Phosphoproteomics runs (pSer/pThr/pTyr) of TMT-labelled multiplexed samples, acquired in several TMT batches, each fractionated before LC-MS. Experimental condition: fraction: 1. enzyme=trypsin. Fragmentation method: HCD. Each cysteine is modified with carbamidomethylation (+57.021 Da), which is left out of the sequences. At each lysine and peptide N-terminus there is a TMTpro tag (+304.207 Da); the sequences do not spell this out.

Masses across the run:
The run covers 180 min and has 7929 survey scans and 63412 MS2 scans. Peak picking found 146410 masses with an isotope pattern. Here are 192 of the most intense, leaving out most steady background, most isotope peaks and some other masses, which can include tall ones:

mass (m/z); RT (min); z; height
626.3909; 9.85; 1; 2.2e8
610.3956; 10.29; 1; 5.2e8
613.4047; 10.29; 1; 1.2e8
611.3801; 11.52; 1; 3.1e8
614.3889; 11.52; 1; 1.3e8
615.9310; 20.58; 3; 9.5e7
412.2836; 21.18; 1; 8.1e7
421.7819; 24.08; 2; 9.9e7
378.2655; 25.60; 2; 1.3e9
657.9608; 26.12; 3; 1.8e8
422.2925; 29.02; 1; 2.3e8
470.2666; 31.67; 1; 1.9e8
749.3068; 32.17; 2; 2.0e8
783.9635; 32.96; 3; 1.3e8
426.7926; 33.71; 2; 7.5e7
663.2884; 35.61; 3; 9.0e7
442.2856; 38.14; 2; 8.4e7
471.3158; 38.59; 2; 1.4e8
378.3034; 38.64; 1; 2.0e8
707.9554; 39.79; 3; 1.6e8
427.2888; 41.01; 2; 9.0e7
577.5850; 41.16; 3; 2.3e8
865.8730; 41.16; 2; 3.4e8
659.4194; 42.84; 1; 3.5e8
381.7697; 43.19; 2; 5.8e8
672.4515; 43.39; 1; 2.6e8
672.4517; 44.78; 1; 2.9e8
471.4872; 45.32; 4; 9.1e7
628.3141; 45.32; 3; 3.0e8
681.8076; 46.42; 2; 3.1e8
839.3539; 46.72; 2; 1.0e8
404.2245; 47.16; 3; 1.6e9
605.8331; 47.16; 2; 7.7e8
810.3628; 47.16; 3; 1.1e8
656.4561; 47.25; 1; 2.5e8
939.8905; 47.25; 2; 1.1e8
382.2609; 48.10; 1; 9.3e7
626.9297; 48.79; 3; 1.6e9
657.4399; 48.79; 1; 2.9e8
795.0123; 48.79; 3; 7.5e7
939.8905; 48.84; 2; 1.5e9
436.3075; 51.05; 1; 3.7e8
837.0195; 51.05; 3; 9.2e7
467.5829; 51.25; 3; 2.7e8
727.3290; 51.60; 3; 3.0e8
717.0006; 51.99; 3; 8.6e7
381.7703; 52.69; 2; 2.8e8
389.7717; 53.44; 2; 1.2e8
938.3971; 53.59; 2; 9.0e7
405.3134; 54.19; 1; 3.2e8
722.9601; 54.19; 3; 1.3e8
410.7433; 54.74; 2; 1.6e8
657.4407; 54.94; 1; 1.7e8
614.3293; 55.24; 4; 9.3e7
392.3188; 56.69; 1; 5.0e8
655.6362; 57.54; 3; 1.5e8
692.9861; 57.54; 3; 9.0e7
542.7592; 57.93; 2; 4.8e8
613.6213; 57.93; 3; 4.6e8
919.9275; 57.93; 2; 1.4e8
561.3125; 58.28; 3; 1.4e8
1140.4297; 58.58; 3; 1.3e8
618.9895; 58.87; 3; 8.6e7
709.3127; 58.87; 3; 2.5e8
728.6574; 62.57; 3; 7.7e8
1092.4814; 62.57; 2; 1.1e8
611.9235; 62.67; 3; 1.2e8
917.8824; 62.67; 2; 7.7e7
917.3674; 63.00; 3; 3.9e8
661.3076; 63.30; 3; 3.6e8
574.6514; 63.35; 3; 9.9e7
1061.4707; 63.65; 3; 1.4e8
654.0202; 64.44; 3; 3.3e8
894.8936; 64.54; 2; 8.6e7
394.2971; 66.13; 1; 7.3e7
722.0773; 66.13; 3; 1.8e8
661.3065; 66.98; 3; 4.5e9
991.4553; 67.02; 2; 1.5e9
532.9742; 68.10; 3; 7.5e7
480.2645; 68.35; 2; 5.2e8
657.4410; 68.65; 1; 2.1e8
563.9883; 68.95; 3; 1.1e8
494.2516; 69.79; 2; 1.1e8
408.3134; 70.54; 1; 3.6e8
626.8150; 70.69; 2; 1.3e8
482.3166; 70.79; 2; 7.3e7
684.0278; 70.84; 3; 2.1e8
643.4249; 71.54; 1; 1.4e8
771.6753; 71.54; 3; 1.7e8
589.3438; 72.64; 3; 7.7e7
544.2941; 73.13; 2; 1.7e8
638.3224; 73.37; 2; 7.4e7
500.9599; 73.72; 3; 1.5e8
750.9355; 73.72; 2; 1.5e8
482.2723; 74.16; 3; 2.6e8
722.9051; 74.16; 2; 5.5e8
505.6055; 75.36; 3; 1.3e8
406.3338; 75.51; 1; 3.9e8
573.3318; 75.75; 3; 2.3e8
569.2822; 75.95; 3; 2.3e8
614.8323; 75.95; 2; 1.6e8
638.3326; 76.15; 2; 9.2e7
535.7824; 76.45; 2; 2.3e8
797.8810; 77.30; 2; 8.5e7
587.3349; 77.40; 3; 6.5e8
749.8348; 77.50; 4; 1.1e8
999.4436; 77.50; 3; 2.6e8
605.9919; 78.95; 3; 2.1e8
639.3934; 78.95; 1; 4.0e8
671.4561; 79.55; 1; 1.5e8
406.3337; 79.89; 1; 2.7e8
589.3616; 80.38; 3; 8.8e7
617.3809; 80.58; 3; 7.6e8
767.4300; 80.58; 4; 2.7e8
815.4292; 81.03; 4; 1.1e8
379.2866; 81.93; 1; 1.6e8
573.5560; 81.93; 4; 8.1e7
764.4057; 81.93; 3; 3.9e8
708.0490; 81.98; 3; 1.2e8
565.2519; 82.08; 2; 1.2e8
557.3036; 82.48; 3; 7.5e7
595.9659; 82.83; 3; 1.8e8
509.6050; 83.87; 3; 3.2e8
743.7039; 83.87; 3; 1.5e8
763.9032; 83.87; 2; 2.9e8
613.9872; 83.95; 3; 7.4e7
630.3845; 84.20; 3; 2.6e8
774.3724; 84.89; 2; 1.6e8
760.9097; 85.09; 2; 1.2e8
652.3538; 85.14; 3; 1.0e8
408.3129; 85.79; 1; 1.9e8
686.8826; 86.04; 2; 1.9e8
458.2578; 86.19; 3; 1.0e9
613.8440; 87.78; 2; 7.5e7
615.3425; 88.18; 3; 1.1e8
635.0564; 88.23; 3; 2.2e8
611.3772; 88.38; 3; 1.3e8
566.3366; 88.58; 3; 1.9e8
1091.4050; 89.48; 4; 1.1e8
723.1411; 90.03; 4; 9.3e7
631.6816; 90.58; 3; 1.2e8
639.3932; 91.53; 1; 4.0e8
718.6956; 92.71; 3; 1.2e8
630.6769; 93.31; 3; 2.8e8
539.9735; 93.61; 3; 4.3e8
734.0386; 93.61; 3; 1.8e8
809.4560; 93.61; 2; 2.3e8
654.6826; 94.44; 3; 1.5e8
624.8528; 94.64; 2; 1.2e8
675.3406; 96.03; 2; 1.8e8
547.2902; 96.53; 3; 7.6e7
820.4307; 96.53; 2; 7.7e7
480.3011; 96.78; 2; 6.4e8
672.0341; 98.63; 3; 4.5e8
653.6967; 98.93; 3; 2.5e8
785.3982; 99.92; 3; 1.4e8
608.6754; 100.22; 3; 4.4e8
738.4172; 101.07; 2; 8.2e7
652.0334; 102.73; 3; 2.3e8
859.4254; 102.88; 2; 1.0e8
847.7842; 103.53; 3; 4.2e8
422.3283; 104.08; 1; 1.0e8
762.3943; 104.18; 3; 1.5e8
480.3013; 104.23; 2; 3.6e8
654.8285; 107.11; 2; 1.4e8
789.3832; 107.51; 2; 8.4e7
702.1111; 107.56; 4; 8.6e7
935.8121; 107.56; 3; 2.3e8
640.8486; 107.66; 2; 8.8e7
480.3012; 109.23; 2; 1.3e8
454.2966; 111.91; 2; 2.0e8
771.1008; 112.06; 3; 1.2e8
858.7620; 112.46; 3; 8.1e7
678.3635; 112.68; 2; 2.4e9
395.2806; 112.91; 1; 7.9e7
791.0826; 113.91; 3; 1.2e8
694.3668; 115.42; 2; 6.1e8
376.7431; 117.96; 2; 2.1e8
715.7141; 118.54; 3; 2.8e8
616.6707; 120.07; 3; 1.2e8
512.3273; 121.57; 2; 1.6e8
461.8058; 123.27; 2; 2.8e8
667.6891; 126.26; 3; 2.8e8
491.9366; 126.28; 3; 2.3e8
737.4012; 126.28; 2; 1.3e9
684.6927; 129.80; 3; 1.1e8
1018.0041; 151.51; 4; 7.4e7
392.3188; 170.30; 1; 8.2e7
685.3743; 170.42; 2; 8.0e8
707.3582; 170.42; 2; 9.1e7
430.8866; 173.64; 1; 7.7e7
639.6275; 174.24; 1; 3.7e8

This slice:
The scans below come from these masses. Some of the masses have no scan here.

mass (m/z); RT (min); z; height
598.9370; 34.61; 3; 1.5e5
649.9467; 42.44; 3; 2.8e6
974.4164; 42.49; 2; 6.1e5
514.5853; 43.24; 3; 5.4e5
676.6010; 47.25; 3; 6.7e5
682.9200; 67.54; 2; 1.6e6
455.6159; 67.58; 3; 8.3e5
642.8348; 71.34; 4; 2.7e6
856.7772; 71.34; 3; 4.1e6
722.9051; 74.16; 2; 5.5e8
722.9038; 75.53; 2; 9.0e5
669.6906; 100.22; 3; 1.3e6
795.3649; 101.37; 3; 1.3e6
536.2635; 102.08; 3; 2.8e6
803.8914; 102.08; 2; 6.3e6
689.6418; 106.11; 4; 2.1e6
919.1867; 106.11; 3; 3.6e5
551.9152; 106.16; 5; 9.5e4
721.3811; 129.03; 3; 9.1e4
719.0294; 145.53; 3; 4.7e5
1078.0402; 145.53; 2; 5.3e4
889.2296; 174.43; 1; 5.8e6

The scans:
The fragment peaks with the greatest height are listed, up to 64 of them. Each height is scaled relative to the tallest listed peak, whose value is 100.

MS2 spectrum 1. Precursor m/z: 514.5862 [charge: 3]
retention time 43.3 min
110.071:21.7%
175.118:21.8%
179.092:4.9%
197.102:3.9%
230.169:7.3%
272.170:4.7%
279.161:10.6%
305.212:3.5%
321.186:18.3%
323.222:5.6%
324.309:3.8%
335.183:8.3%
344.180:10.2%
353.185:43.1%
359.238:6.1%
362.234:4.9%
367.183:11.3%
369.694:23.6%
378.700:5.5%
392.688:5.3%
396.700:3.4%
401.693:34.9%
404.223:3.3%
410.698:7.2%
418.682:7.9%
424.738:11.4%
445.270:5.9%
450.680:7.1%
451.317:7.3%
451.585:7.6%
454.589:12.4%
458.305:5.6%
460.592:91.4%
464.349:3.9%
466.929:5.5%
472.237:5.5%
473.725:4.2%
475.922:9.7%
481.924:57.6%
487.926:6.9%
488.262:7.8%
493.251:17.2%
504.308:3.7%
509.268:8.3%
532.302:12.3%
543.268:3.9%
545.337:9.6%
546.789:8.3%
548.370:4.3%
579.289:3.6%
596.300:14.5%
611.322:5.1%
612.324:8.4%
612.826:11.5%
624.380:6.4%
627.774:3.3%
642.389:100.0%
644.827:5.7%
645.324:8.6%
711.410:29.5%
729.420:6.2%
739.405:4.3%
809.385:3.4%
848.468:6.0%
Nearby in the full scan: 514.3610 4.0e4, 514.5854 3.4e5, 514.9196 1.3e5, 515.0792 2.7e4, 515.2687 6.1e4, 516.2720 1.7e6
Assignment: GM[+15.9949]SHS[+79.9663]PSVALR (0.99)
Interpreted peaks:
110.071:21.7% H immonium
175.118:21.8% y1
179.092:4.9% ?
197.102:3.9% ?
230.169:7.3% ?
272.170:4.7% ?
279.161:10.6% ?
305.212:3.5% cleaved tag
321.186:18.3% ?
323.222:5.6% ?
324.309:3.8% ?
335.183:8.3% ?
344.180:10.2% ?
353.185:43.1% ?
359.238:6.1% y3
362.234:4.9% b1
367.183:11.3% b4^2
369.694:23.6% ?
378.700:5.5% ?
392.688:5.3% ?
396.700:3.4% ?
401.693:34.9% b5-H3PO4^2
404.223:3.3% ?
410.698:7.2% ?
418.682:7.9% ?
424.738:11.4% y8-H3PO4^2
445.270:5.9% b2-CH4SO
450.680:7.1% b5^2
451.317:7.3% ?
451.585:7.6% ?
454.589:12.4% ?
458.305:5.6% y4
460.592:91.4% ?
464.349:3.9% ?
466.929:5.5% ?
472.237:5.5% ?
473.725:4.2% y8^2
475.922:9.7% ?
481.924:57.6% p-H3PO4^3
487.926:6.9% ?
488.262:7.8% ?
493.251:17.2% p-CH4SO^3
504.308:3.7% ?
509.268:8.3% b2
532.302:12.3% b3-CH4SO
543.268:3.9% b8-H3PO4^2
545.337:9.6% y5
546.789:8.3% ?
548.370:4.3% ?
579.289:3.6% ?
596.300:14.5% b3
611.322:5.1% ?
612.324:8.4% ?
612.826:11.5% ?
624.380:6.4% y6-H2O
627.774:3.3% b9^2
642.389:100.0% y6
644.827:5.7% ?
645.324:8.6% ?
711.410:29.5% y7-H3PO4
729.420:6.2% ?
739.405:4.3% ?
809.385:3.4% y7
848.468:6.0% y8-H3PO4

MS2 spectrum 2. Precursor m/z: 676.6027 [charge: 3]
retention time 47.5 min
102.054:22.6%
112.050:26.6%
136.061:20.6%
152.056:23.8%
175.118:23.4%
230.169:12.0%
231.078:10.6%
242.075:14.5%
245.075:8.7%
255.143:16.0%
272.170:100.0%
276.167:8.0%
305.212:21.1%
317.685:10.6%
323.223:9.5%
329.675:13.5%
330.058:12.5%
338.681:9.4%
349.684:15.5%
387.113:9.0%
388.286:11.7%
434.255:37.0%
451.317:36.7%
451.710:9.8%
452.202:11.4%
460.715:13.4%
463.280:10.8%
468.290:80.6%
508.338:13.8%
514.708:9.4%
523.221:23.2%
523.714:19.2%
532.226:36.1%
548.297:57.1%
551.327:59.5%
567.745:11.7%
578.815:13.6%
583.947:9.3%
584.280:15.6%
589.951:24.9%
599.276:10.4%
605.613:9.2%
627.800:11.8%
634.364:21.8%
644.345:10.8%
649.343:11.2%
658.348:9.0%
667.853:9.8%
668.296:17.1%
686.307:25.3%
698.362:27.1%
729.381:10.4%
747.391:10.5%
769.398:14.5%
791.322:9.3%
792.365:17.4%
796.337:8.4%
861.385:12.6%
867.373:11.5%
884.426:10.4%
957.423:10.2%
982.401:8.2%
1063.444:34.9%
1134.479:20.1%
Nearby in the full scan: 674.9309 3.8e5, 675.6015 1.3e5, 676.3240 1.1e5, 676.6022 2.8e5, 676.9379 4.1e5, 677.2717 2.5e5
Assignment: ENEDS[+79.9663]SDAM[+15.9949]T[+79.9663]PVPR (0.50); alternatively ENEDSS[+79.9663]DAM[+15.9949]T[+79.9663]PVPR (0.45)
Same sequence; the site is what is uncertain.
Interpreted peaks under the best match:
102.054:22.6% E immonium
112.050:26.6% ?
136.061:20.6% ?
152.056:23.8% ?
175.118:23.4% y1
230.169:12.0% ?
231.078:10.6% ?
242.075:14.5% ?
245.075:8.7% internal-ED
255.143:16.0% y2-NH3
272.170:100.0% y2
276.167:8.0% y5-H3PO4^2
305.212:21.1% cleaved tag
317.685:10.6% ?
323.223:9.5% ?
329.675:13.5% ?
330.058:12.5% ?
338.681:9.4% ?
349.684:15.5% y6-H3PO4^2
387.113:9.0% ?
388.286:11.7% ?
434.255:37.0% b1
451.317:36.7% ?
451.710:9.8% ?
452.202:11.4% ?
460.715:13.4% ?
463.280:10.8% ?
468.290:80.6% y4
508.338:13.8% ?
514.708:9.4% ?
523.221:23.2% ?
523.714:19.2% ?
532.226:36.1% ?
548.297:57.1% b2
551.327:59.5% y5-H3PO4
567.745:11.7% ?
578.815:13.6% ?
583.947:9.3% ?
584.280:15.6% ?
589.951:24.9% ?
599.276:10.4% ?
605.613:9.2% ?
627.800:11.8% ?
634.364:21.8% ?
644.345:10.8% ?
649.343:11.2% a3
658.348:9.0% ?
667.853:9.8% ?
668.296:17.1% ?
686.307:25.3% ?
698.362:27.1% y6-H3PO4
729.381:10.4% ?
747.391:10.5% ?
769.398:14.5% y7-H3PO4
791.322:9.3% ?
792.365:17.4% b4
796.337:8.4% y6
861.385:12.6% b5-H3PO4
867.373:11.5% y7
884.426:10.4% y8-H3PO4
957.423:10.2% ?
982.401:8.2% y8
1063.444:34.9% b7-H3PO4
1134.479:20.1% b8-H3PO4

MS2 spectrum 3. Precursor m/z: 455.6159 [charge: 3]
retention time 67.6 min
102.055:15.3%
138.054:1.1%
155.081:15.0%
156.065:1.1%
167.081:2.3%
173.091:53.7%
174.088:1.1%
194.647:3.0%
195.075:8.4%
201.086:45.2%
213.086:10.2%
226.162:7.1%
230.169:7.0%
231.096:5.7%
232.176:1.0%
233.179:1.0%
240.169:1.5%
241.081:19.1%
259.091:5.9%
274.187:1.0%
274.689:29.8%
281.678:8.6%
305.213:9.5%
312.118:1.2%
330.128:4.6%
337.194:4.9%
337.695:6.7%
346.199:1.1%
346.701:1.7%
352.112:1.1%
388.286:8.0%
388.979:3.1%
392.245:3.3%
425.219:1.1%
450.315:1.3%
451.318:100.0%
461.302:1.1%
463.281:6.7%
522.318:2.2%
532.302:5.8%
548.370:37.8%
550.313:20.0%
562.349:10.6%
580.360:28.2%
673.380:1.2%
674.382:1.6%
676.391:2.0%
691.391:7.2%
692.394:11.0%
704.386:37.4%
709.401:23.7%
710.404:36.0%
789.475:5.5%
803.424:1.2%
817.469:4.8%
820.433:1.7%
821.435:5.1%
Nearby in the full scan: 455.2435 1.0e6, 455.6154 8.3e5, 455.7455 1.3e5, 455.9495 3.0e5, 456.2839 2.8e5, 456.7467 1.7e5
Assignment: SASPGLPK (0.95)
Interpreted peaks:
102.055:15.3% ?
138.054:1.1% ?
155.081:15.0% ?
156.065:1.1% ?
167.081:2.3% ?
173.091:53.7% ?
174.088:1.1% ?
194.647:3.0% ?
195.075:8.4% ?
201.086:45.2% ?
213.086:10.2% ?
226.162:7.1% y1^2
230.169:7.0% ?
231.096:5.7% ?
232.176:1.0% ?
233.179:1.0% ?
240.169:1.5% ?
241.081:19.1% ?
259.091:5.9% ?
274.187:1.0% ?
274.689:29.8% y2^2
281.678:8.6% ?
305.213:9.5% cleaved tag
312.118:1.2% ?
330.128:4.6% ?
337.194:4.9% ?
337.695:6.7% ?
346.199:1.1% ?
346.701:1.7% ?
352.112:1.1% ?
388.286:8.0% ?
388.979:3.1% ?
392.245:3.3% b1
425.219:1.1% ?
450.315:1.3% ?
451.318:100.0% y1
461.302:1.1% ?
463.281:6.7% b2
522.318:2.2% a3
532.302:5.8% b3-H2O
548.370:37.8% y2
550.313:20.0% b3
562.349:10.6% ?
580.360:28.2% ?
673.380:1.2% ?
674.382:1.6% ?
676.391:2.0% a5
691.391:7.2% ?
692.394:11.0% ?
704.386:37.4% b5
709.401:23.7% ?
710.404:36.0% ?
789.475:5.5% a6
803.424:1.2% ?
817.469:4.8% b6
820.433:1.7% ?
821.435:5.1% ?

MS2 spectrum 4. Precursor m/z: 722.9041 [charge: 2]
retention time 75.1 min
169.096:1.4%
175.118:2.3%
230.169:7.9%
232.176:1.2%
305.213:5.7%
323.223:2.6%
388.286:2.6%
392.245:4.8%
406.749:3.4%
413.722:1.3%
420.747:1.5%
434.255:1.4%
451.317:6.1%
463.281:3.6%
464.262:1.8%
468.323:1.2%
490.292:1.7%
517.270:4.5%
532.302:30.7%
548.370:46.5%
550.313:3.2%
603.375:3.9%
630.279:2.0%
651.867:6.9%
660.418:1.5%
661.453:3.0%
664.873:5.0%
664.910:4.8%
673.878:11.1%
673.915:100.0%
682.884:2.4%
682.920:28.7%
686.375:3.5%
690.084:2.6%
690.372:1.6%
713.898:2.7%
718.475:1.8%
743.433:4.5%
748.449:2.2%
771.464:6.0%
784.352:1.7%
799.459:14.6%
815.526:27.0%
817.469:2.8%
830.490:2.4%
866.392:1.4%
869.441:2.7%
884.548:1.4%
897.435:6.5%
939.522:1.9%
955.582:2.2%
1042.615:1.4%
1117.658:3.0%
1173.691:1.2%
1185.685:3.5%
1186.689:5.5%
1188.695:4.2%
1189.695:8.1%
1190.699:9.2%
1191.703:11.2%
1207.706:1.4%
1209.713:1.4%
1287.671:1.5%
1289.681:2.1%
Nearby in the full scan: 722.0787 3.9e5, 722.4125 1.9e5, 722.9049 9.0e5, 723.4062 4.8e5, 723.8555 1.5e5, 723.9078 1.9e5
Against scan 3, this peptide measures about 79.97 Da heavier. Recurring here: scan 3's b1, b2, y1 and y2. Shifted by that mass: that scan's b3 to 630.279, b5 to 784.352, b6 to 897.435.
Assignment: SAS[+79.9663]PGLPK (0.99)
Interpreted peaks:
169.096:1.4% ?
175.118:2.3% ?
230.169:7.9% ?
232.176:1.2% ?
305.213:5.7% cleaved tag
323.223:2.6% ?
388.286:2.6% ?
392.245:4.8% b1
406.749:3.4% ?
413.722:1.3% ?
420.747:1.5% ?
434.255:1.4% ?
451.317:6.1% y1
463.281:3.6% b2
464.262:1.8% ?
468.323:1.2% ?
490.292:1.7% ?
517.270:4.5% ?
532.302:30.7% b3-H3PO4
548.370:46.5% y2
550.313:3.2% ?
603.375:3.9% ?
630.279:2.0% b3
651.867:6.9% ?
660.418:1.5% ?
661.453:3.0% y3
664.873:5.0% ?
664.910:4.8% ?
673.878:11.1% ?
673.915:100.0% p-H3PO4^2
682.884:2.4% ?
682.920:28.7% ?
686.375:3.5% b5-H3PO4
690.084:2.6% ?
690.372:1.6% ?
713.898:2.7% p-H2O^2
718.475:1.8% y4
743.433:4.5% ?
748.449:2.2% ?
771.464:6.0% ?
784.352:1.7% b5
799.459:14.6% b6-H3PO4
815.526:27.0% y5
817.469:2.8% ?
830.490:2.4% ?
866.392:1.4% ?
869.441:2.7% a6
884.548:1.4% y6-H3PO4
897.435:6.5% b6
939.522:1.9% ?
955.582:2.2% y7-H3PO4
1042.615:1.4% ?
1117.658:3.0% ?
1173.691:1.2% ?
1185.685:3.5% ?
1186.689:5.5% ?
1188.695:4.2% ?
1189.695:8.1% ?
1190.699:9.2% ?
1191.703:11.2% ?
1207.706:1.4% ?
1209.713:1.4% ?
1287.671:1.5% ?
1289.681:2.1% ?

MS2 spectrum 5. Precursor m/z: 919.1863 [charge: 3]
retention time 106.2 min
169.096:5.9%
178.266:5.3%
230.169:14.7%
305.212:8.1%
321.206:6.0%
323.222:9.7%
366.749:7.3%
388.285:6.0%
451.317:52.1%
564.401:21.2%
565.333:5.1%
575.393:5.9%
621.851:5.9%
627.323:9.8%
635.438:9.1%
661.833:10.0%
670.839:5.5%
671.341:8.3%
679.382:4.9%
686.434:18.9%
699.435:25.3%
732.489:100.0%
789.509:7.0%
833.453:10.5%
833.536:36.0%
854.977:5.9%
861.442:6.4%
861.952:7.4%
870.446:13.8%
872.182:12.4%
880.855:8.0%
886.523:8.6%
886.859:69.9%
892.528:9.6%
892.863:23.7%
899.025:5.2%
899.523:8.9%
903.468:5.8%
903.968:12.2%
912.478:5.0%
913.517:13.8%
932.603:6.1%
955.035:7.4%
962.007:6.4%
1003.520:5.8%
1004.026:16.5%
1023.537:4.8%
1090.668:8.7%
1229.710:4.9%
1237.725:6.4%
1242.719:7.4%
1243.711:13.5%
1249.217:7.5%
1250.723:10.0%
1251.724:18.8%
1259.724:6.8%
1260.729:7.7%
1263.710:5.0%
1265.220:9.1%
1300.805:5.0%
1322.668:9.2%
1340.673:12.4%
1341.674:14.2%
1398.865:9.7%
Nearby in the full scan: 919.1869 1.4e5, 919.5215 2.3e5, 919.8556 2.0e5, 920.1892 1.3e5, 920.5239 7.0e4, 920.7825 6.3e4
Assignment: RRS[+79.9663]PAAFTSPPIGTVTPALK (0.25); alternatively RRSPAAFTS[+79.9663]PPIGTVTPALK (0.20)
Same sequence; the site is what is uncertain.
Interpreted peaks under the best match:
169.096:5.9% internal-PA
178.266:5.3% ?
230.169:14.7% ?
305.212:8.1% cleaved tag
321.206:6.0% ?
323.222:9.7% ?
366.749:7.3% y4^2
388.285:6.0% ?
451.317:52.1% y1
564.401:21.2% y2
565.333:5.1% internal-PPIGTV
575.393:5.9% ?
621.851:5.9% ?
627.323:9.8% b8-H2O^2
635.438:9.1% y3
661.833:10.0% ?
670.839:5.5% b9-H2O^2
671.341:8.3% b9-H2O^2 iso1
679.382:4.9% b10-H3PO4^2
686.434:18.9% b3-H3PO4
699.435:25.3% y11^2
732.489:100.0% y4
789.509:7.0% ?
833.453:10.5% ?
833.536:36.0% y5
854.977:5.9% ?
861.442:6.4% ?
861.952:7.4% b13^2
870.446:13.8% ?
872.182:12.4% ?
880.855:8.0% ?
886.523:8.6% p-H3PO4^3
886.859:69.9% ?
892.528:9.6% ?
892.863:23.7% ?
899.025:5.2% ?
899.523:8.9% ?
903.468:5.8% b14-H2O^2
903.968:12.2% b14-NH3^2
912.478:5.0% b14^2
913.517:13.8% ?
932.603:6.1% y6
955.035:7.4% ?
962.007:6.4% b15^2
1003.520:5.8% b16-H2O^2
1004.026:16.5% b16-NH3^2
1023.537:4.8% b6
1090.668:8.7% y8
1229.710:4.9% ?
1237.725:6.4% ?
1242.719:7.4% ?
1243.711:13.5% ?
1249.217:7.5% ?
1250.723:10.0% ?
1251.724:18.8% ?
1259.724:6.8% ?
1260.729:7.7% ?
1263.710:5.0% ?
1265.220:9.1% ?
1300.805:5.0% y10
1322.668:9.2% ?
1340.673:12.4% b9-H2O
1341.674:14.2% b9-H2O iso1
1398.865:9.7% ?

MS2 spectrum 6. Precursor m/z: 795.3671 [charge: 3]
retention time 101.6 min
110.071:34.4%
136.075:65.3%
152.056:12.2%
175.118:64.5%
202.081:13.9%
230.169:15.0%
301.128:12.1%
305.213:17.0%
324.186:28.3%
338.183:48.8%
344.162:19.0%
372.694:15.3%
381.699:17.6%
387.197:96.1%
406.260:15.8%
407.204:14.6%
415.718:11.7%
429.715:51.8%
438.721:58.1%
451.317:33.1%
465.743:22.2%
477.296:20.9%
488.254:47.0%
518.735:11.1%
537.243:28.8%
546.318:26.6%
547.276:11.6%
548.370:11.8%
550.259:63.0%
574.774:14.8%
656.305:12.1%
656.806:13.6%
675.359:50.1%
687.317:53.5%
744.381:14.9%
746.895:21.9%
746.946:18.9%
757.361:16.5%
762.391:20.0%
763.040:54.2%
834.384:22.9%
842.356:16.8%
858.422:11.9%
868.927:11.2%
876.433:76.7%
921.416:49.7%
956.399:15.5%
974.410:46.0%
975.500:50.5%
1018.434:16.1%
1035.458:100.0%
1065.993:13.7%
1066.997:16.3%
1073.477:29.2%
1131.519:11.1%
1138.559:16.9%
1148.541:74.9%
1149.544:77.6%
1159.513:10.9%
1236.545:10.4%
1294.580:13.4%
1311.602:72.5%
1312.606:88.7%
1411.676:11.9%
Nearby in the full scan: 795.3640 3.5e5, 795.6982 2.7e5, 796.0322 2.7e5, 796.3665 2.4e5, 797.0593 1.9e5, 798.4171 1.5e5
Assignment: TAS[+79.9663]ESNVYLNSFHYPDR (0.98)
Interpreted peaks:
110.071:34.4% H immonium
136.075:65.3% Y immonium
152.056:12.2% ?
175.118:64.5% y1
202.081:13.9% internal-SN
230.169:15.0% ?
301.128:12.1% internal-HY
305.213:17.0% cleaved tag
324.186:28.3% ?
338.183:48.8% ?
344.162:19.0% y5^2
372.694:15.3% ?
381.699:17.6% ?
387.197:96.1% y3
406.260:15.8% b1
407.204:14.6% ?
415.718:11.7% ?
429.715:51.8% ?
438.721:58.1% ?
451.317:33.1% ?
465.743:22.2% ?
477.296:20.9% b2
488.254:47.0% ?
518.735:11.1% ?
537.243:28.8% ?
546.318:26.6% b3-H3PO4
547.276:11.6% ?
548.370:11.8% ?
550.259:63.0% y4
574.774:14.8% y9^2
656.305:12.1% y10^2
656.806:13.6% y10^2 iso1
675.359:50.1% b4-H3PO4
687.317:53.5% y5
744.381:14.9% ?
746.895:21.9% ?
746.946:18.9% ?
757.361:16.5% ?
762.391:20.0% b5-H3PO4
763.040:54.2% ?
834.384:22.9% y6
842.356:16.8% b5-H2O
858.422:11.9% ?
868.927:11.2% b13-H3PO4^2
876.433:76.7% b6-H3PO4
921.416:49.7% y7
956.399:15.5% b6-H2O
974.410:46.0% b6
975.500:50.5% b7-H3PO4
1018.434:16.1% y8-NH3
1035.458:100.0% y8
1065.993:13.7% ?
1066.997:16.3% ?
1073.477:29.2% b7
1131.519:11.1% y9-NH3
1138.559:16.9% b8-H3PO4
1148.541:74.9% y9
1149.544:77.6% y9 iso1
1159.513:10.9% ?
1236.545:10.4% b8
1294.580:13.4% y10-NH3
1311.602:72.5% y10
1312.606:88.7% y10 iso1
1411.676:11.9% ?

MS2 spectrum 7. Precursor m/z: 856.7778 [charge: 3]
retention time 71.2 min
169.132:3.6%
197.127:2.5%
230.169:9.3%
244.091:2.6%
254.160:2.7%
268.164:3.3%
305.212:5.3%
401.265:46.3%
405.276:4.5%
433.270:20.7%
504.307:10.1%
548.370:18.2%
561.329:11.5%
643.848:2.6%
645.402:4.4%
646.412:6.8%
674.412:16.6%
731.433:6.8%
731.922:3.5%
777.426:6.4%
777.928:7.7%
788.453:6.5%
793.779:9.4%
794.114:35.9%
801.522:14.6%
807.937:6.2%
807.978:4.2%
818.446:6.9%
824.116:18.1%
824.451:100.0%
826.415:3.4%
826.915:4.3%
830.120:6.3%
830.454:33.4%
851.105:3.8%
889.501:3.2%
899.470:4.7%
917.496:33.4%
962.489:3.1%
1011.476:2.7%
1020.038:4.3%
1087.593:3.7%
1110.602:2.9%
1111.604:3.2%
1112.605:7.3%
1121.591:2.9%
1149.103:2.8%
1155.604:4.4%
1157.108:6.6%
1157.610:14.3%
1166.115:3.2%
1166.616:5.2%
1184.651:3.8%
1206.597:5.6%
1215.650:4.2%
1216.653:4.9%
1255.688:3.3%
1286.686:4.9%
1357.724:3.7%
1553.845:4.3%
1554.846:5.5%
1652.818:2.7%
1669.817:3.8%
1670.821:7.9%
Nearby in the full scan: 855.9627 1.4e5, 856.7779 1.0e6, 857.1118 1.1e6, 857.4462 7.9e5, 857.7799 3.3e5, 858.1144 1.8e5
Assignment: QAGIGGEPVAAGAGCS[+79.9663]PRPK (0.98)
Interpreted peaks:
169.132:3.6% internal-PV-CO
197.127:2.5% internal-PV
230.169:9.3% ?
244.091:2.6% internal-GGE
254.160:2.7% internal-PR
268.164:3.3% internal-PVA
305.212:5.3% cleaved tag
401.265:46.3% y4^2
405.276:4.5% a1
433.270:20.7% b1
504.307:10.1% b2
548.370:18.2% y2
561.329:11.5% b3
643.848:2.6% y10-H3PO4^2
645.402:4.4% ?
646.412:6.8% ?
674.412:16.6% b4
731.433:6.8% b5
731.922:3.5% ?
777.426:6.4% y13-H3PO4^2
777.928:7.7% y13-H3PO4^2 iso1
788.453:6.5% b6
793.779:9.4% ?
794.114:35.9% ?
801.522:14.6% y4
807.937:6.2% ?
807.978:4.2% ?
818.446:6.9% ?
824.116:18.1% p-H3PO4^3
824.451:100.0% ?
826.415:3.4% y13^2
826.915:4.3% y13^2 iso1
830.120:6.3% ?
830.454:33.4% ?
851.105:3.8% p-NH3^3
889.501:3.2% a7
899.470:4.7% ?
917.496:33.4% b7
962.489:3.1% ?
1011.476:2.7% ?
1020.038:4.3% ?
1087.593:3.7% y7-H3PO4
1110.602:2.9% ?
1111.604:3.2% ?
1112.605:7.3% ?
1121.591:2.9% ?
1149.103:2.8% ?
1155.604:4.4% ?
1157.108:6.6% ?
1157.610:14.3% ?
1166.115:3.2% ?
1166.616:5.2% ?
1184.651:3.8% b10
1206.597:5.6% ?
1215.650:4.2% y9-H3PO4
1216.653:4.9% y9-H3PO4 iso1
1255.688:3.3% b11
1286.686:4.9% y10-H3PO4
1357.724:3.7% y11-H3PO4
1553.845:4.3% y13-H3PO4
1554.846:5.5% y13-H3PO4 iso1
1652.818:2.7% ?
1669.817:3.8% b16-H3PO4
1670.821:7.9% ?

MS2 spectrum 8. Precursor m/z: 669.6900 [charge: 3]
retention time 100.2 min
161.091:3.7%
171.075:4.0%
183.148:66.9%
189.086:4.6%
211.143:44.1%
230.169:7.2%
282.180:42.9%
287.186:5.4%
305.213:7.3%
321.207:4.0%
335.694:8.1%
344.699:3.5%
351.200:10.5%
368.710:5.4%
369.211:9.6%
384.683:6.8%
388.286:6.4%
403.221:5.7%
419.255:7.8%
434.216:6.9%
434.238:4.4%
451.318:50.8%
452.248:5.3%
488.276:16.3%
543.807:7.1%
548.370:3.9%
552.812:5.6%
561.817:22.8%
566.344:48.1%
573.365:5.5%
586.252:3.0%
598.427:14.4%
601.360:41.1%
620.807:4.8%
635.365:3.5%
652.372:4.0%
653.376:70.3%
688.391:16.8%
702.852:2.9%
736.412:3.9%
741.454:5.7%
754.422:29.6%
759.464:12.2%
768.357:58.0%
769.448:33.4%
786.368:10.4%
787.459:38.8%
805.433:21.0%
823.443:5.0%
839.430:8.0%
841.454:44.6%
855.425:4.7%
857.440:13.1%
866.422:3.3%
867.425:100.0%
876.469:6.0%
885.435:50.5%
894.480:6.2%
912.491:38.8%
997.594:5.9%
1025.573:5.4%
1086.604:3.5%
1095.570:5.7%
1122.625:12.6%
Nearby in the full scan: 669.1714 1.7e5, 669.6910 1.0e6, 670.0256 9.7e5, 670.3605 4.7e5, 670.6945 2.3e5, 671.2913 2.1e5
Assignment: NS[+79.9663]ISVPIASTSDK (0.99)
Interpreted peaks:
161.091:3.7% internal-ST-CO
171.075:4.0% internal-ST-H2O
183.148:66.9% internal-PI-CO
189.086:4.6% internal-ST
211.143:44.1% internal-PI
230.169:7.2% ?
282.180:42.9% internal-PIA
287.186:5.4% ?
305.213:7.3% cleaved tag
321.207:4.0% ?
335.694:8.1% ?
344.699:3.5% ?
351.200:10.5% ?
368.710:5.4% y4-H2O^2
369.211:9.6% internal-PIAS
384.683:6.8% ?
388.286:6.4% ?
403.221:5.7% ?
419.255:7.8% b1
434.216:6.9% ?
434.238:4.4% ?
451.318:50.8% y1
452.248:5.3% ?
488.276:16.3% b2-H3PO4
543.807:7.1% ?
548.370:3.9% ?
552.812:5.6% y8-H2O^2
561.817:22.8% y8^2
566.344:48.1% y2
573.365:5.5% ?
586.252:3.0% b2
598.427:14.4% ?
601.360:41.1% b3-H3PO4
620.807:4.8% ?
635.365:3.5% y3-H2O
652.372:4.0% ?
653.376:70.3% y3
688.391:16.8% b4-H3PO4
702.852:2.9% ?
736.412:3.9% y4-H2O
741.454:5.7% ?
754.422:29.6% y4
759.464:12.2% ?
768.357:58.0% b4-H2O
769.448:33.4% ?
786.368:10.4% b4
787.459:38.8% b5-H3PO4
805.433:21.0% ?
823.443:5.0% y5-H2O
839.430:8.0% ?
841.454:44.6% y5
855.425:4.7% ?
857.440:13.1% a5
866.422:3.3% ?
867.425:100.0% b5-H2O
876.469:6.0% ?
885.435:50.5% b5
894.480:6.2% y6-H2O
912.491:38.8% y6
997.594:5.9% b7-H3PO4
1025.573:5.4% y7
1086.604:3.5% ?
1095.570:5.7% b7
1122.625:12.6% y8

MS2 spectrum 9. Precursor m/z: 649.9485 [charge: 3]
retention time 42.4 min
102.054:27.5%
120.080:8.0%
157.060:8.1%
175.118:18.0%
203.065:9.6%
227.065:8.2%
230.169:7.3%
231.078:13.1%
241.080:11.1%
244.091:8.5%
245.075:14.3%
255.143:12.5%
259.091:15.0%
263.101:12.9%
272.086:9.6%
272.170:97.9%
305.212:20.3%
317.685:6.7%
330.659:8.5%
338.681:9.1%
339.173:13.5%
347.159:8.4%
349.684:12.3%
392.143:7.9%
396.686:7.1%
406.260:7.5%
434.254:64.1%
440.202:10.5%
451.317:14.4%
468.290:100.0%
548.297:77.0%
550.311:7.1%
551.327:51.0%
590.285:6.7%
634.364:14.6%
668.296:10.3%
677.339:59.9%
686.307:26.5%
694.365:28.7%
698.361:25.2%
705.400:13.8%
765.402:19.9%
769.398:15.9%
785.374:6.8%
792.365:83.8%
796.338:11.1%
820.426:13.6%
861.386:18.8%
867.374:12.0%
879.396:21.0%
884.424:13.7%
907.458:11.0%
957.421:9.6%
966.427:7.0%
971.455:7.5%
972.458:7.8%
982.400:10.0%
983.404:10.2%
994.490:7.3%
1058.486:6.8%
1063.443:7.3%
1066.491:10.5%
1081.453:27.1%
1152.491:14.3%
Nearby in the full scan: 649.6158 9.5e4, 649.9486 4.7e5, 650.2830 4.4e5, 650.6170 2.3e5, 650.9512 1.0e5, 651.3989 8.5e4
Assignment: ENEDSSDAM[+15.9949]T[+79.9663]PVPR (0.99)
Interpreted peaks:
102.054:27.5% E immonium
120.080:8.0% ?
157.060:8.1% ?
175.118:18.0% y1
203.065:9.6% internal-DS
227.065:8.2% internal-ED-H2O
230.169:7.3% ?
231.078:13.1% ?
241.080:11.1% ?
244.091:8.5% internal-NE
245.075:14.3% internal-ED
255.143:12.5% y2-NH3
259.091:15.0% ?
263.101:12.9% ?
272.086:9.6% ?
272.170:97.9% y2
305.212:20.3% cleaved tag
317.685:6.7% ?
330.659:8.5% ?
338.681:9.1% ?
339.173:13.5% ?
347.159:8.4% ?
349.684:12.3% y6-H3PO4^2
392.143:7.9% ?
396.686:7.1% ?
406.260:7.5% a1
434.254:64.1% b1
440.202:10.5% ?
451.317:14.4% ?
468.290:100.0% y4
548.297:77.0% b2
550.311:7.1% ?
551.327:51.0% y5-H3PO4
590.285:6.7% ?
634.364:14.6% ?
668.296:10.3% ?
677.339:59.9% b3
686.307:26.5% ?
694.365:28.7% ?
698.361:25.2% y6-H3PO4
705.400:13.8% ?
765.402:19.9% ?
769.398:15.9% y7-H3PO4
785.374:6.8% ?
792.365:83.8% b4
796.338:11.1% y6
820.426:13.6% ?
861.386:18.8% b5-H2O
867.374:12.0% y7
879.396:21.0% b5
884.424:13.7% y8-H3PO4
907.458:11.0% ?
957.421:9.6% ?
966.427:7.0% b6
971.455:7.5% y9-H3PO4
972.458:7.8% y9-H3PO4 iso1
982.400:10.0% y8
983.404:10.2% y8 iso1
994.490:7.3% ?
1058.486:6.8% y10-H3PO4
1063.443:7.3% b7-H2O
1066.491:10.5% ?
1081.453:27.1% b7
1152.491:14.3% b8

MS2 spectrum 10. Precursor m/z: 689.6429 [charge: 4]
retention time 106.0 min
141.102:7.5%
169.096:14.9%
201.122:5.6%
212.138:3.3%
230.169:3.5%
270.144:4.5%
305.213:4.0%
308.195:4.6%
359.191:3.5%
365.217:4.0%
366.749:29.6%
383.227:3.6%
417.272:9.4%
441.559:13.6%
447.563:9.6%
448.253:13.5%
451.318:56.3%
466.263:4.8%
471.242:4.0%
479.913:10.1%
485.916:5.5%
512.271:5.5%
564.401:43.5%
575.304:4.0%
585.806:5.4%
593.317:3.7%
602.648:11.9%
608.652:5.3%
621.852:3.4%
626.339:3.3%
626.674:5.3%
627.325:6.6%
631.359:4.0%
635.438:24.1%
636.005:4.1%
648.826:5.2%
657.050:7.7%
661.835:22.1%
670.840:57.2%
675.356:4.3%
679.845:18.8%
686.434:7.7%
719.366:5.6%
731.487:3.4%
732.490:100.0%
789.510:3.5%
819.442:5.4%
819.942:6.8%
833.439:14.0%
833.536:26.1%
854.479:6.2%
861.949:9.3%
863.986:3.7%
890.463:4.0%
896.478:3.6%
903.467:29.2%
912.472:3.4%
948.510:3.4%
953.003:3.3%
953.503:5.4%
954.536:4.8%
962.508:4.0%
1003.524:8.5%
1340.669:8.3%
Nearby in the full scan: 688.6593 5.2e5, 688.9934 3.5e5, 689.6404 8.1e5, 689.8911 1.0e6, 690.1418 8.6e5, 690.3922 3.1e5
Assignment: RRS[+79.9663]PAAFTSPPIGTVTPALK (0.90)
Interpreted peaks:
141.102:7.5% internal-PA-CO
169.096:14.9% internal-PA
201.122:5.6% internal-TV
212.138:3.3% ?
230.169:3.5% ?
270.144:4.5% internal-TPA
305.213:4.0% cleaved tag
308.195:4.6% internal-PPI
359.191:3.5% internal-GTVT
365.217:4.0% internal-PPIG
366.749:29.6% y4^2
383.227:3.6% internal-TPAL
417.272:9.4% y5^2
441.559:13.6% ?
447.563:9.6% ?
448.253:13.5% ?
451.318:56.3% y1
466.263:4.8% internal-PPIGT
471.242:4.0% ?
479.913:10.1% ?
485.916:5.5% b10^3
512.271:5.5% b6^2
564.401:43.5% y2
575.304:4.0% ?
585.806:5.4% b7^2
593.317:3.7% ?
602.648:11.9% ?
608.652:5.3% b14^3
621.852:3.4% ?
626.339:3.3% ?
626.674:5.3% ?
627.325:6.6% b8-H2O^2
631.359:4.0% ?
635.438:24.1% y3
636.005:4.1% ?
648.826:5.2% ?
657.050:7.7% ?
661.835:22.1% ?
670.840:57.2% b9-H2O^2
675.356:4.3% b16^3
679.845:18.8% b9^2
686.434:7.7% b3-H3PO4
719.366:5.6% b10-H2O^2
731.487:3.4% ?
732.490:100.0% y4
789.510:3.5% ?
819.442:5.4% ?
819.942:6.8% ?
833.439:14.0% b12^2
833.536:26.1% y5
854.479:6.2% ?
861.949:9.3% b13^2
863.986:3.7% ?
890.463:4.0% ?
896.478:3.6% ?
903.467:29.2% b14-H2O^2
912.472:3.4% b14^2
948.510:3.4% ?
953.003:3.3% b15-H2O^2
953.503:5.4% b15-H2O^2 iso1
954.536:4.8% ?
962.508:4.0% ?
1003.524:8.5% b16-H2O^2
1340.669:8.3% b9-H2O

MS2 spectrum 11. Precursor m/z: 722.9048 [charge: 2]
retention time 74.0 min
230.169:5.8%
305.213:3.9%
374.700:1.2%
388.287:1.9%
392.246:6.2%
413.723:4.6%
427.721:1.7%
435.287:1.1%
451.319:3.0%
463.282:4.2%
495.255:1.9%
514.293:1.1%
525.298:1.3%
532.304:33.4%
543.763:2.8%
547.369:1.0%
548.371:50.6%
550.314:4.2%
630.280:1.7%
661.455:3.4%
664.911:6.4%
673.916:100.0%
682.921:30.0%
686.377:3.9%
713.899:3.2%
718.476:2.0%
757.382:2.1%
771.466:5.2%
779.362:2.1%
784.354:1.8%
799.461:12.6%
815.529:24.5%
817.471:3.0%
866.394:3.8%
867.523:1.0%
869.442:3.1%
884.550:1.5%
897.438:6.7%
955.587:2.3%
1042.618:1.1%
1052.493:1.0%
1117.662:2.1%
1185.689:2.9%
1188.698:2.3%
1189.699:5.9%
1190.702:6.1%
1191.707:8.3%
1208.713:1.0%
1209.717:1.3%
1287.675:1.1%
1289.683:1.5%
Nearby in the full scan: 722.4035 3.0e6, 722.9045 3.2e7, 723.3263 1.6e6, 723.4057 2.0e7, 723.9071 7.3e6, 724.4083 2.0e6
Assignment: no peptide assigned

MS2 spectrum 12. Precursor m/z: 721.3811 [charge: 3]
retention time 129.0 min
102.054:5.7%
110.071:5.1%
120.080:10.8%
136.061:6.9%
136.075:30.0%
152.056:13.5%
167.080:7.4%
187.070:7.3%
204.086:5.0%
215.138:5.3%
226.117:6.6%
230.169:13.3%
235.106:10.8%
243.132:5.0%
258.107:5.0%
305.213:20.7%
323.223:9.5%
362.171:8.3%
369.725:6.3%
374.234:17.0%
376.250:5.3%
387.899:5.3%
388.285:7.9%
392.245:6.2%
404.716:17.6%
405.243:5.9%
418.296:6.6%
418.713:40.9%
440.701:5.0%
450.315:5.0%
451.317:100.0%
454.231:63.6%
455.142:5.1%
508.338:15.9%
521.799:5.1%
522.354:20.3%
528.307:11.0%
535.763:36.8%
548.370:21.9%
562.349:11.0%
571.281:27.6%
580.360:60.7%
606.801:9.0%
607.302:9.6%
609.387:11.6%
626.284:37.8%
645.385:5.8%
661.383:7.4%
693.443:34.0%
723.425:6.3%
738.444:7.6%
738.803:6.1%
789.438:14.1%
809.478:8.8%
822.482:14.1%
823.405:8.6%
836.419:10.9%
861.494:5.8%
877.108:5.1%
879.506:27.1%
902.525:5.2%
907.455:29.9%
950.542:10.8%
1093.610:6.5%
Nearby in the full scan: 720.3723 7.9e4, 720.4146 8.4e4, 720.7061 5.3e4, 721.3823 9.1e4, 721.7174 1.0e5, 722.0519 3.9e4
Assignment: S[+79.9663]PGPLAYAAAGELEK (0.95)
Interpreted peaks:
102.054:5.7% E immonium
110.071:5.1% ?
120.080:10.8% ?
136.061:6.9% ?
136.075:30.0% Y immonium
152.056:13.5% ?
167.080:7.4% ?
187.070:7.3% internal-GE
204.086:5.0% ?
215.138:5.3% internal-EL-CO
226.117:6.6% ?
230.169:13.3% ?
235.106:10.8% internal-AY
243.132:5.0% internal-EL
258.107:5.0% internal-AGE
305.213:20.7% cleaved tag
323.223:9.5% ?
362.171:8.3% ?
369.725:6.3% ?
374.234:17.0% ?
376.250:5.3% ?
387.899:5.3% ?
388.285:7.9% ?
392.245:6.2% ?
404.716:17.6% ?
405.243:5.9% ?
418.296:6.6% ?
418.713:40.9% ?
440.701:5.0% ?
450.315:5.0% ?
451.317:100.0% y1
454.231:63.6% ?
455.142:5.1% ?
508.338:15.9% ?
521.799:5.1% ?
522.354:20.3% ?
528.307:11.0% b3-H3PO4
535.763:36.8% ?
548.370:21.9% ?
562.349:11.0% y2-H2O
571.281:27.6% ?
580.360:60.7% y2
606.801:9.0% ?
607.302:9.6% ?
609.387:11.6% ?
626.284:37.8% b3
645.385:5.8% ?
661.383:7.4% ?
693.443:34.0% y3
723.425:6.3% ?
738.444:7.6% b5-H3PO4
738.803:6.1% ?
789.438:14.1% ?
809.478:8.8% b6-H3PO4
822.482:14.1% y4
823.405:8.6% ?
836.419:10.9% b5
861.494:5.8% y5-H2O
877.108:5.1% ?
879.506:27.1% y5
902.525:5.2% ?
907.455:29.9% b6
950.542:10.8% y6
1093.610:6.5% ?

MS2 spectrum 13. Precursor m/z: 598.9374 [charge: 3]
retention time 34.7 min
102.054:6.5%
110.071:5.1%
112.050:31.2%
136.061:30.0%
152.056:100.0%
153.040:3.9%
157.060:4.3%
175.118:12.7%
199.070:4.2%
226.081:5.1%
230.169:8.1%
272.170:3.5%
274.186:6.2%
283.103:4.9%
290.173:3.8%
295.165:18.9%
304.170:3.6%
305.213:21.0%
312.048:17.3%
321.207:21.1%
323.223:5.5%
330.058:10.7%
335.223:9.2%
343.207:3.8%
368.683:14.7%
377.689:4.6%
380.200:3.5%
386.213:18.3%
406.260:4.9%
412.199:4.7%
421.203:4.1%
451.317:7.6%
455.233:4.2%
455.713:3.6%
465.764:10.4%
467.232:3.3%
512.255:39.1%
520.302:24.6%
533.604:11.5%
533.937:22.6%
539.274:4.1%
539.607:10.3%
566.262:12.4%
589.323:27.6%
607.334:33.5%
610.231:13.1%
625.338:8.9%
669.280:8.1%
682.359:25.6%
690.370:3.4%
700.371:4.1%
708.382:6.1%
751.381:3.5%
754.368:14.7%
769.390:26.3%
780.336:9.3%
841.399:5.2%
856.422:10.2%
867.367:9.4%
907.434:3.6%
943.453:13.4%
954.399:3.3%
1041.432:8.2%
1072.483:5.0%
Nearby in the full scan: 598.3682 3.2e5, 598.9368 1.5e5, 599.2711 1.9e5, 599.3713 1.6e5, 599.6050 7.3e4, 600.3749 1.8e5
Assignment: TNSM[+15.9949]SSSGLGS[+79.9663]PNR (0.99)
Interpreted peaks:
102.054:6.5% ?
110.071:5.1% ?
112.050:31.2% ?
136.061:30.0% ?
152.056:100.0% ?
153.040:3.9% ?
157.060:4.3% ?
175.118:12.7% y1
199.070:4.2% ?
226.081:5.1% ?
230.169:8.1% ?
272.170:3.5% ?
274.186:6.2% ?
283.103:4.9% ?
290.173:3.8% ?
295.165:18.9% ?
304.170:3.6% ?
305.213:21.0% cleaved tag
312.048:17.3% ?
321.207:21.1% ?
323.223:5.5% ?
330.058:10.7% ?
335.223:9.2% ?
343.207:3.8% ?
368.683:14.7% ?
377.689:4.6% ?
380.200:3.5% ?
386.213:18.3% y3
406.260:4.9% b1
412.199:4.7% ?
421.203:4.1% ?
451.317:7.6% ?
455.233:4.2% y4-H3PO4
455.713:3.6% ?
465.764:10.4% ?
467.232:3.3% ?
512.255:39.1% y5-H3PO4
520.302:24.6% b2
533.604:11.5% ?
533.937:22.6% ?
539.274:4.1% ?
539.607:10.3% ?
566.262:12.4% ?
589.323:27.6% b3-H2O
607.334:33.5% b3
610.231:13.1% y5
625.338:8.9% y6-H3PO4
669.280:8.1% ?
682.359:25.6% y7-H3PO4
690.370:3.4% b4-CH4SO
700.371:4.1% ?
708.382:6.1% ?
751.381:3.5% ?
754.368:14.7% b4
769.390:26.3% y8-H3PO4
780.336:9.3% y7
841.399:5.2% b5
856.422:10.2% y9-H3PO4
867.367:9.4% y8
907.434:3.6% ?
943.453:13.4% y10-H3PO4
954.399:3.3% y9
1041.432:8.2% y10
1072.483:5.0% b8

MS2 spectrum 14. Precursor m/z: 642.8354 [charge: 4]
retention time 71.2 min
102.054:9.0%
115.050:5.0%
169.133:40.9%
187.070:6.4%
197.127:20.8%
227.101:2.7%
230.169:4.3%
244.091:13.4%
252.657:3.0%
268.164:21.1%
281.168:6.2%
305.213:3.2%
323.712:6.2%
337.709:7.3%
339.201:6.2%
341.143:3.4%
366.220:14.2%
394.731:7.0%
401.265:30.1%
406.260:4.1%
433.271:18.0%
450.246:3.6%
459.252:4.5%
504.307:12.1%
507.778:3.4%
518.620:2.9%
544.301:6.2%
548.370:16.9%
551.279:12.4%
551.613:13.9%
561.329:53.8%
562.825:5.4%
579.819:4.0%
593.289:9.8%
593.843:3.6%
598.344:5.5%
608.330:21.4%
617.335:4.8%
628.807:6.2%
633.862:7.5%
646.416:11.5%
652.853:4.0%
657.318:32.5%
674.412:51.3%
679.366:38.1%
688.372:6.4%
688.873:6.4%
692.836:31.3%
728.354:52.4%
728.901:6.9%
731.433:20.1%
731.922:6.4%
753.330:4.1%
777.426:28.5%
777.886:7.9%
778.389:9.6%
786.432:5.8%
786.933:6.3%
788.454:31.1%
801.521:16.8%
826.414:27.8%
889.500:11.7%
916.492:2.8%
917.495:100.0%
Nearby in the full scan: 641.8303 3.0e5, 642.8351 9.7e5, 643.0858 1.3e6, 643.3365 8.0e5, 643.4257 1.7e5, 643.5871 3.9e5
The same neutral mass as scan 7, at another charge and at about the same time. The peaks in common include scan 7's b4, b5, b6, b7, y2, y4, y4^2 and y13^2.
Assignment: QAGIGGEPVAAGAGCS[+79.9663]PRPK (0.99)
Interpreted peaks:
102.054:9.0% E immonium
115.050:5.0% internal-GG
169.133:40.9% internal-PV-CO
187.070:6.4% internal-GE
197.127:20.8% internal-PV
227.101:2.7% internal-EP
230.169:4.3% ?
244.091:13.4% internal-GGE
252.657:3.0% ?
268.164:21.1% internal-PVA
281.168:6.2% ?
305.213:3.2% cleaved tag
323.712:6.2% ?
337.709:7.3% ?
339.201:6.2% internal-PVAA
341.143:3.4% internal-GGEP
366.220:14.2% ?
394.731:7.0% ?
401.265:30.1% y4^2
406.260:4.1% ?
433.271:18.0% b1
450.246:3.6% ?
459.252:4.5% ?
504.307:12.1% b2
507.778:3.4% ?
518.620:2.9% ?
544.301:6.2% b3-NH3
548.370:16.9% y2
551.279:12.4% y13^3
551.613:13.9% y13^3 iso1
561.329:53.8% b3
562.825:5.4% ?
579.819:4.0% y8-H3PO4^2
593.289:9.8% y7^2
593.843:3.6% ?
598.344:5.5% ?
608.330:21.4% y9-H3PO4^2
617.335:4.8% ?
628.807:6.2% y8^2
633.862:7.5% ?
646.416:11.5% a4
652.853:4.0% ?
657.318:32.5% y9^2
674.412:51.3% b4
679.366:38.1% y11-H3PO4^2
688.372:6.4% ?
688.873:6.4% ?
692.836:31.3% y10^2
728.354:52.4% y11^2
728.901:6.9% y12-H3PO4^2
731.433:20.1% b5
731.922:6.4% ?
753.330:4.1% ?
777.426:28.5% y13-H3PO4^2
777.886:7.9% y12^2
778.389:9.6% y12^2 iso1
786.432:5.8% ?
786.933:6.3% ?
788.454:31.1% b6
801.521:16.8% y4
826.414:27.8% y13^2
889.500:11.7% a7
916.492:2.8% ?
917.495:100.0% b7

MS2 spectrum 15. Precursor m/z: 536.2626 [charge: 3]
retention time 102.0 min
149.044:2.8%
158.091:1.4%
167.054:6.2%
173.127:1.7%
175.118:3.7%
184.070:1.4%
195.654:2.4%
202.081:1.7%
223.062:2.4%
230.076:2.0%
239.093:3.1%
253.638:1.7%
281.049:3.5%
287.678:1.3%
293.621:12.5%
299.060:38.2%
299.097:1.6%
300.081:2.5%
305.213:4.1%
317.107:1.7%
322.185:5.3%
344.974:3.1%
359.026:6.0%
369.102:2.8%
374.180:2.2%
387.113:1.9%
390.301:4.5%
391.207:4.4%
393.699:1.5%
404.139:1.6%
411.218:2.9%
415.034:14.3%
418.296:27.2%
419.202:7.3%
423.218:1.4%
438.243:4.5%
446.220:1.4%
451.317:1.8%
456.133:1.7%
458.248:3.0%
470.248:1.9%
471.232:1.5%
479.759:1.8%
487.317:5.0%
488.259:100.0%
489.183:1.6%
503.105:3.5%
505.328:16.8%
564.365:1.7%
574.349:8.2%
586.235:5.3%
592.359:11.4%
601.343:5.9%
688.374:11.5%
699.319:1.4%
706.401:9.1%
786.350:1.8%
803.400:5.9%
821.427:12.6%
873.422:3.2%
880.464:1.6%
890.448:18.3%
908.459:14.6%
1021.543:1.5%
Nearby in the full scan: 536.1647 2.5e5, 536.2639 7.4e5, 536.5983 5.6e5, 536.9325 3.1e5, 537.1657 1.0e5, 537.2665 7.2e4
Assignment: ISSNDSLPS[+79.9663]FR (0.99)
Interpreted peaks:
149.044:2.8% ?
158.091:1.4% y1-NH3
167.054:6.2% ?
173.127:1.7% ?
175.118:3.7% y1
184.070:1.4% internal-SN-H2O
195.654:2.4% ?
202.081:1.7% internal-SN
223.062:2.4% ?
230.076:2.0% internal-ND
239.093:3.1% ?
253.638:1.7% ?
281.049:3.5% ?
287.678:1.3% ?
293.621:12.5% y4^2
299.060:38.2% ?
299.097:1.6% internal-SND-H2O
300.081:2.5% ?
305.213:4.1% cleaved tag
317.107:1.7% internal-SND
322.185:5.3% y2
344.974:3.1% ?
359.026:6.0% ?
369.102:2.8% ?
374.180:2.2% ?
387.113:1.9% ?
390.301:4.5% a1
391.207:4.4% y3-H3PO4
393.699:1.5% ?
404.139:1.6% internal-SSND
411.218:2.9% ?
415.034:14.3% ?
418.296:27.2% b1
419.202:7.3% ?
423.218:1.4% ?
438.243:4.5% ?
446.220:1.4% ?
451.317:1.8% ?
456.133:1.7% ?
458.248:3.0% ?
470.248:1.9% ?
471.232:1.5% ?
479.759:1.8% ?
487.317:5.0% b2-H2O
488.259:100.0% y4-H3PO4
489.183:1.6% y3
503.105:3.5% ?
505.328:16.8% b2
564.365:1.7% a3
574.349:8.2% b3-H2O
586.235:5.3% y4
592.359:11.4% b3
601.343:5.9% y5-H3PO4
688.374:11.5% y6-H3PO4
699.319:1.4% y5
706.401:9.1% b4
786.350:1.8% y6
803.400:5.9% y7-H3PO4
821.427:12.6% b5
873.422:3.2% ?
880.464:1.6% a6
890.448:18.3% b6-H2O
908.459:14.6% b6
1021.543:1.5% b7

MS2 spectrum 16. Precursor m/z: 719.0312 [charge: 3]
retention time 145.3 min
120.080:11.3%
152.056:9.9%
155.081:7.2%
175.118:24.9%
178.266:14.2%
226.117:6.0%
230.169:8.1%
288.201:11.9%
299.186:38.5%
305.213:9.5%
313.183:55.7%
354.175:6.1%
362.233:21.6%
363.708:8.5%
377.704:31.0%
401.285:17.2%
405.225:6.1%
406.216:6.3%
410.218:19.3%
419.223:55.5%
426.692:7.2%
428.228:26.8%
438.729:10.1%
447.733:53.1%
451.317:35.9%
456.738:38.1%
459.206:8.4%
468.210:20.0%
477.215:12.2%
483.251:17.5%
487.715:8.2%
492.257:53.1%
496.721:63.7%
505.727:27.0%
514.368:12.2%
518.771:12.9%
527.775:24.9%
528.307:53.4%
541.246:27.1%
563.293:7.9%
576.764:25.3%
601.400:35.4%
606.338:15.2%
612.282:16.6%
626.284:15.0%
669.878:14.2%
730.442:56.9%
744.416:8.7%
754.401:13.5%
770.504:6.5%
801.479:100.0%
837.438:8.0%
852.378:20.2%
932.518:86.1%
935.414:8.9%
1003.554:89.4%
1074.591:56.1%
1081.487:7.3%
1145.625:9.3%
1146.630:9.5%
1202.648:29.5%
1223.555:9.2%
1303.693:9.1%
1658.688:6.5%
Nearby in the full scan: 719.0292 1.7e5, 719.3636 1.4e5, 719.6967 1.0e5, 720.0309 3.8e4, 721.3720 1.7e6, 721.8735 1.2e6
Assignment: GPS[+79.9663]PETGAAAMAESIIIR (0.98)
Interpreted peaks:
120.080:11.3% ?
152.056:9.9% ?
155.081:7.2% ?
175.118:24.9% y1
178.266:14.2% ?
226.117:6.0% ?
230.169:8.1% ?
288.201:11.9% y2
299.186:38.5% ?
305.213:9.5% cleaved tag
313.183:55.7% ?
354.175:6.1% ?
362.233:21.6% b1
363.708:8.5% ?
377.704:31.0% ?
401.285:17.2% y3
405.225:6.1% ?
406.216:6.3% ?
410.218:19.3% ?
419.223:55.5% ?
426.692:7.2% ?
428.228:26.8% ?
438.729:10.1% ?
447.733:53.1% ?
451.317:35.9% ?
456.738:38.1% ?
459.206:8.4% ?
468.210:20.0% ?
477.215:12.2% ?
483.251:17.5% ?
487.715:8.2% ?
492.257:53.1% ?
496.721:63.7% ?
505.727:27.0% ?
514.368:12.2% y4
518.771:12.9% ?
527.775:24.9% ?
528.307:53.4% b3-H3PO4
541.246:27.1% ?
563.293:7.9% ?
576.764:25.3% ?
601.400:35.4% y5
606.338:15.2% ?
612.282:16.6% ?
626.284:15.0% b3
669.878:14.2% ?
730.442:56.9% y6
744.416:8.7% ?
754.401:13.5% b5-H3PO4
770.504:6.5% ?
801.479:100.0% y7
837.438:8.0% ?
852.378:20.2% b5
932.518:86.1% y8
935.414:8.9% b6-H2O
1003.554:89.4% y9
1074.591:56.1% y10
1081.487:7.3% b8
1145.625:9.3% y11
1146.630:9.5% y11 iso1
1202.648:29.5% y12
1223.555:9.2% b10
1303.693:9.1% y13
1658.688:6.5% ?

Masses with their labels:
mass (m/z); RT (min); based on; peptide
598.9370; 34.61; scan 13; TNSM[+15.9949]SSSGLGS[+79.9663]PNR
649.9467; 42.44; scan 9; ENEDSSDAM[+15.9949]T[+79.9663]PVPR
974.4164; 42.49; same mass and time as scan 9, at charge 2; ENEDSSDAM[+15.9949]T[+79.9663]PVPR
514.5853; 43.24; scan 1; GM[+15.9949]SHS[+79.9663]PSVALR
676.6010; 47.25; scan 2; ENEDS[+79.9663]SDAM[+15.9949]T[+79.9663]PVPR (site uncertain)
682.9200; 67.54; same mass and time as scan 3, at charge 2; SASPGLPK
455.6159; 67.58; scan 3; SASPGLPK
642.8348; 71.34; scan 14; QAGIGGEPVAAGAGCS[+79.9663]PRPK
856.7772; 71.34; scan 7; QAGIGGEPVAAGAGCS[+79.9663]PRPK
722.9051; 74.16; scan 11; no label
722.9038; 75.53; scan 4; SAS[+79.9663]PGLPK
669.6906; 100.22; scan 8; NS[+79.9663]ISVPIASTSDK
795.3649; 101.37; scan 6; TAS[+79.9663]ESNVYLNSFHYPDR
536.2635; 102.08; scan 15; ISSNDSLPS[+79.9663]FR
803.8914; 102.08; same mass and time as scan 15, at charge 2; ISSNDSLPS[+79.9663]FR
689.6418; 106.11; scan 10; RRS[+79.9663]PAAFTSPPIGTVTPALK
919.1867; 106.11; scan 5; RRS[+79.9663]PAAFTSPPIGTVTPALK (only a guess)
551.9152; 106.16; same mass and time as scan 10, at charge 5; RRS[+79.9663]PAAFTSPPIGTVTPALK
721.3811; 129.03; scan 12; S[+79.9663]PGPLAYAAAGELEK
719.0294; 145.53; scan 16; GPS[+79.9663]PETGAAAMAESIIIR
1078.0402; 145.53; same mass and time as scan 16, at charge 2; GPS[+79.9663]PETGAAAMAESIIIR
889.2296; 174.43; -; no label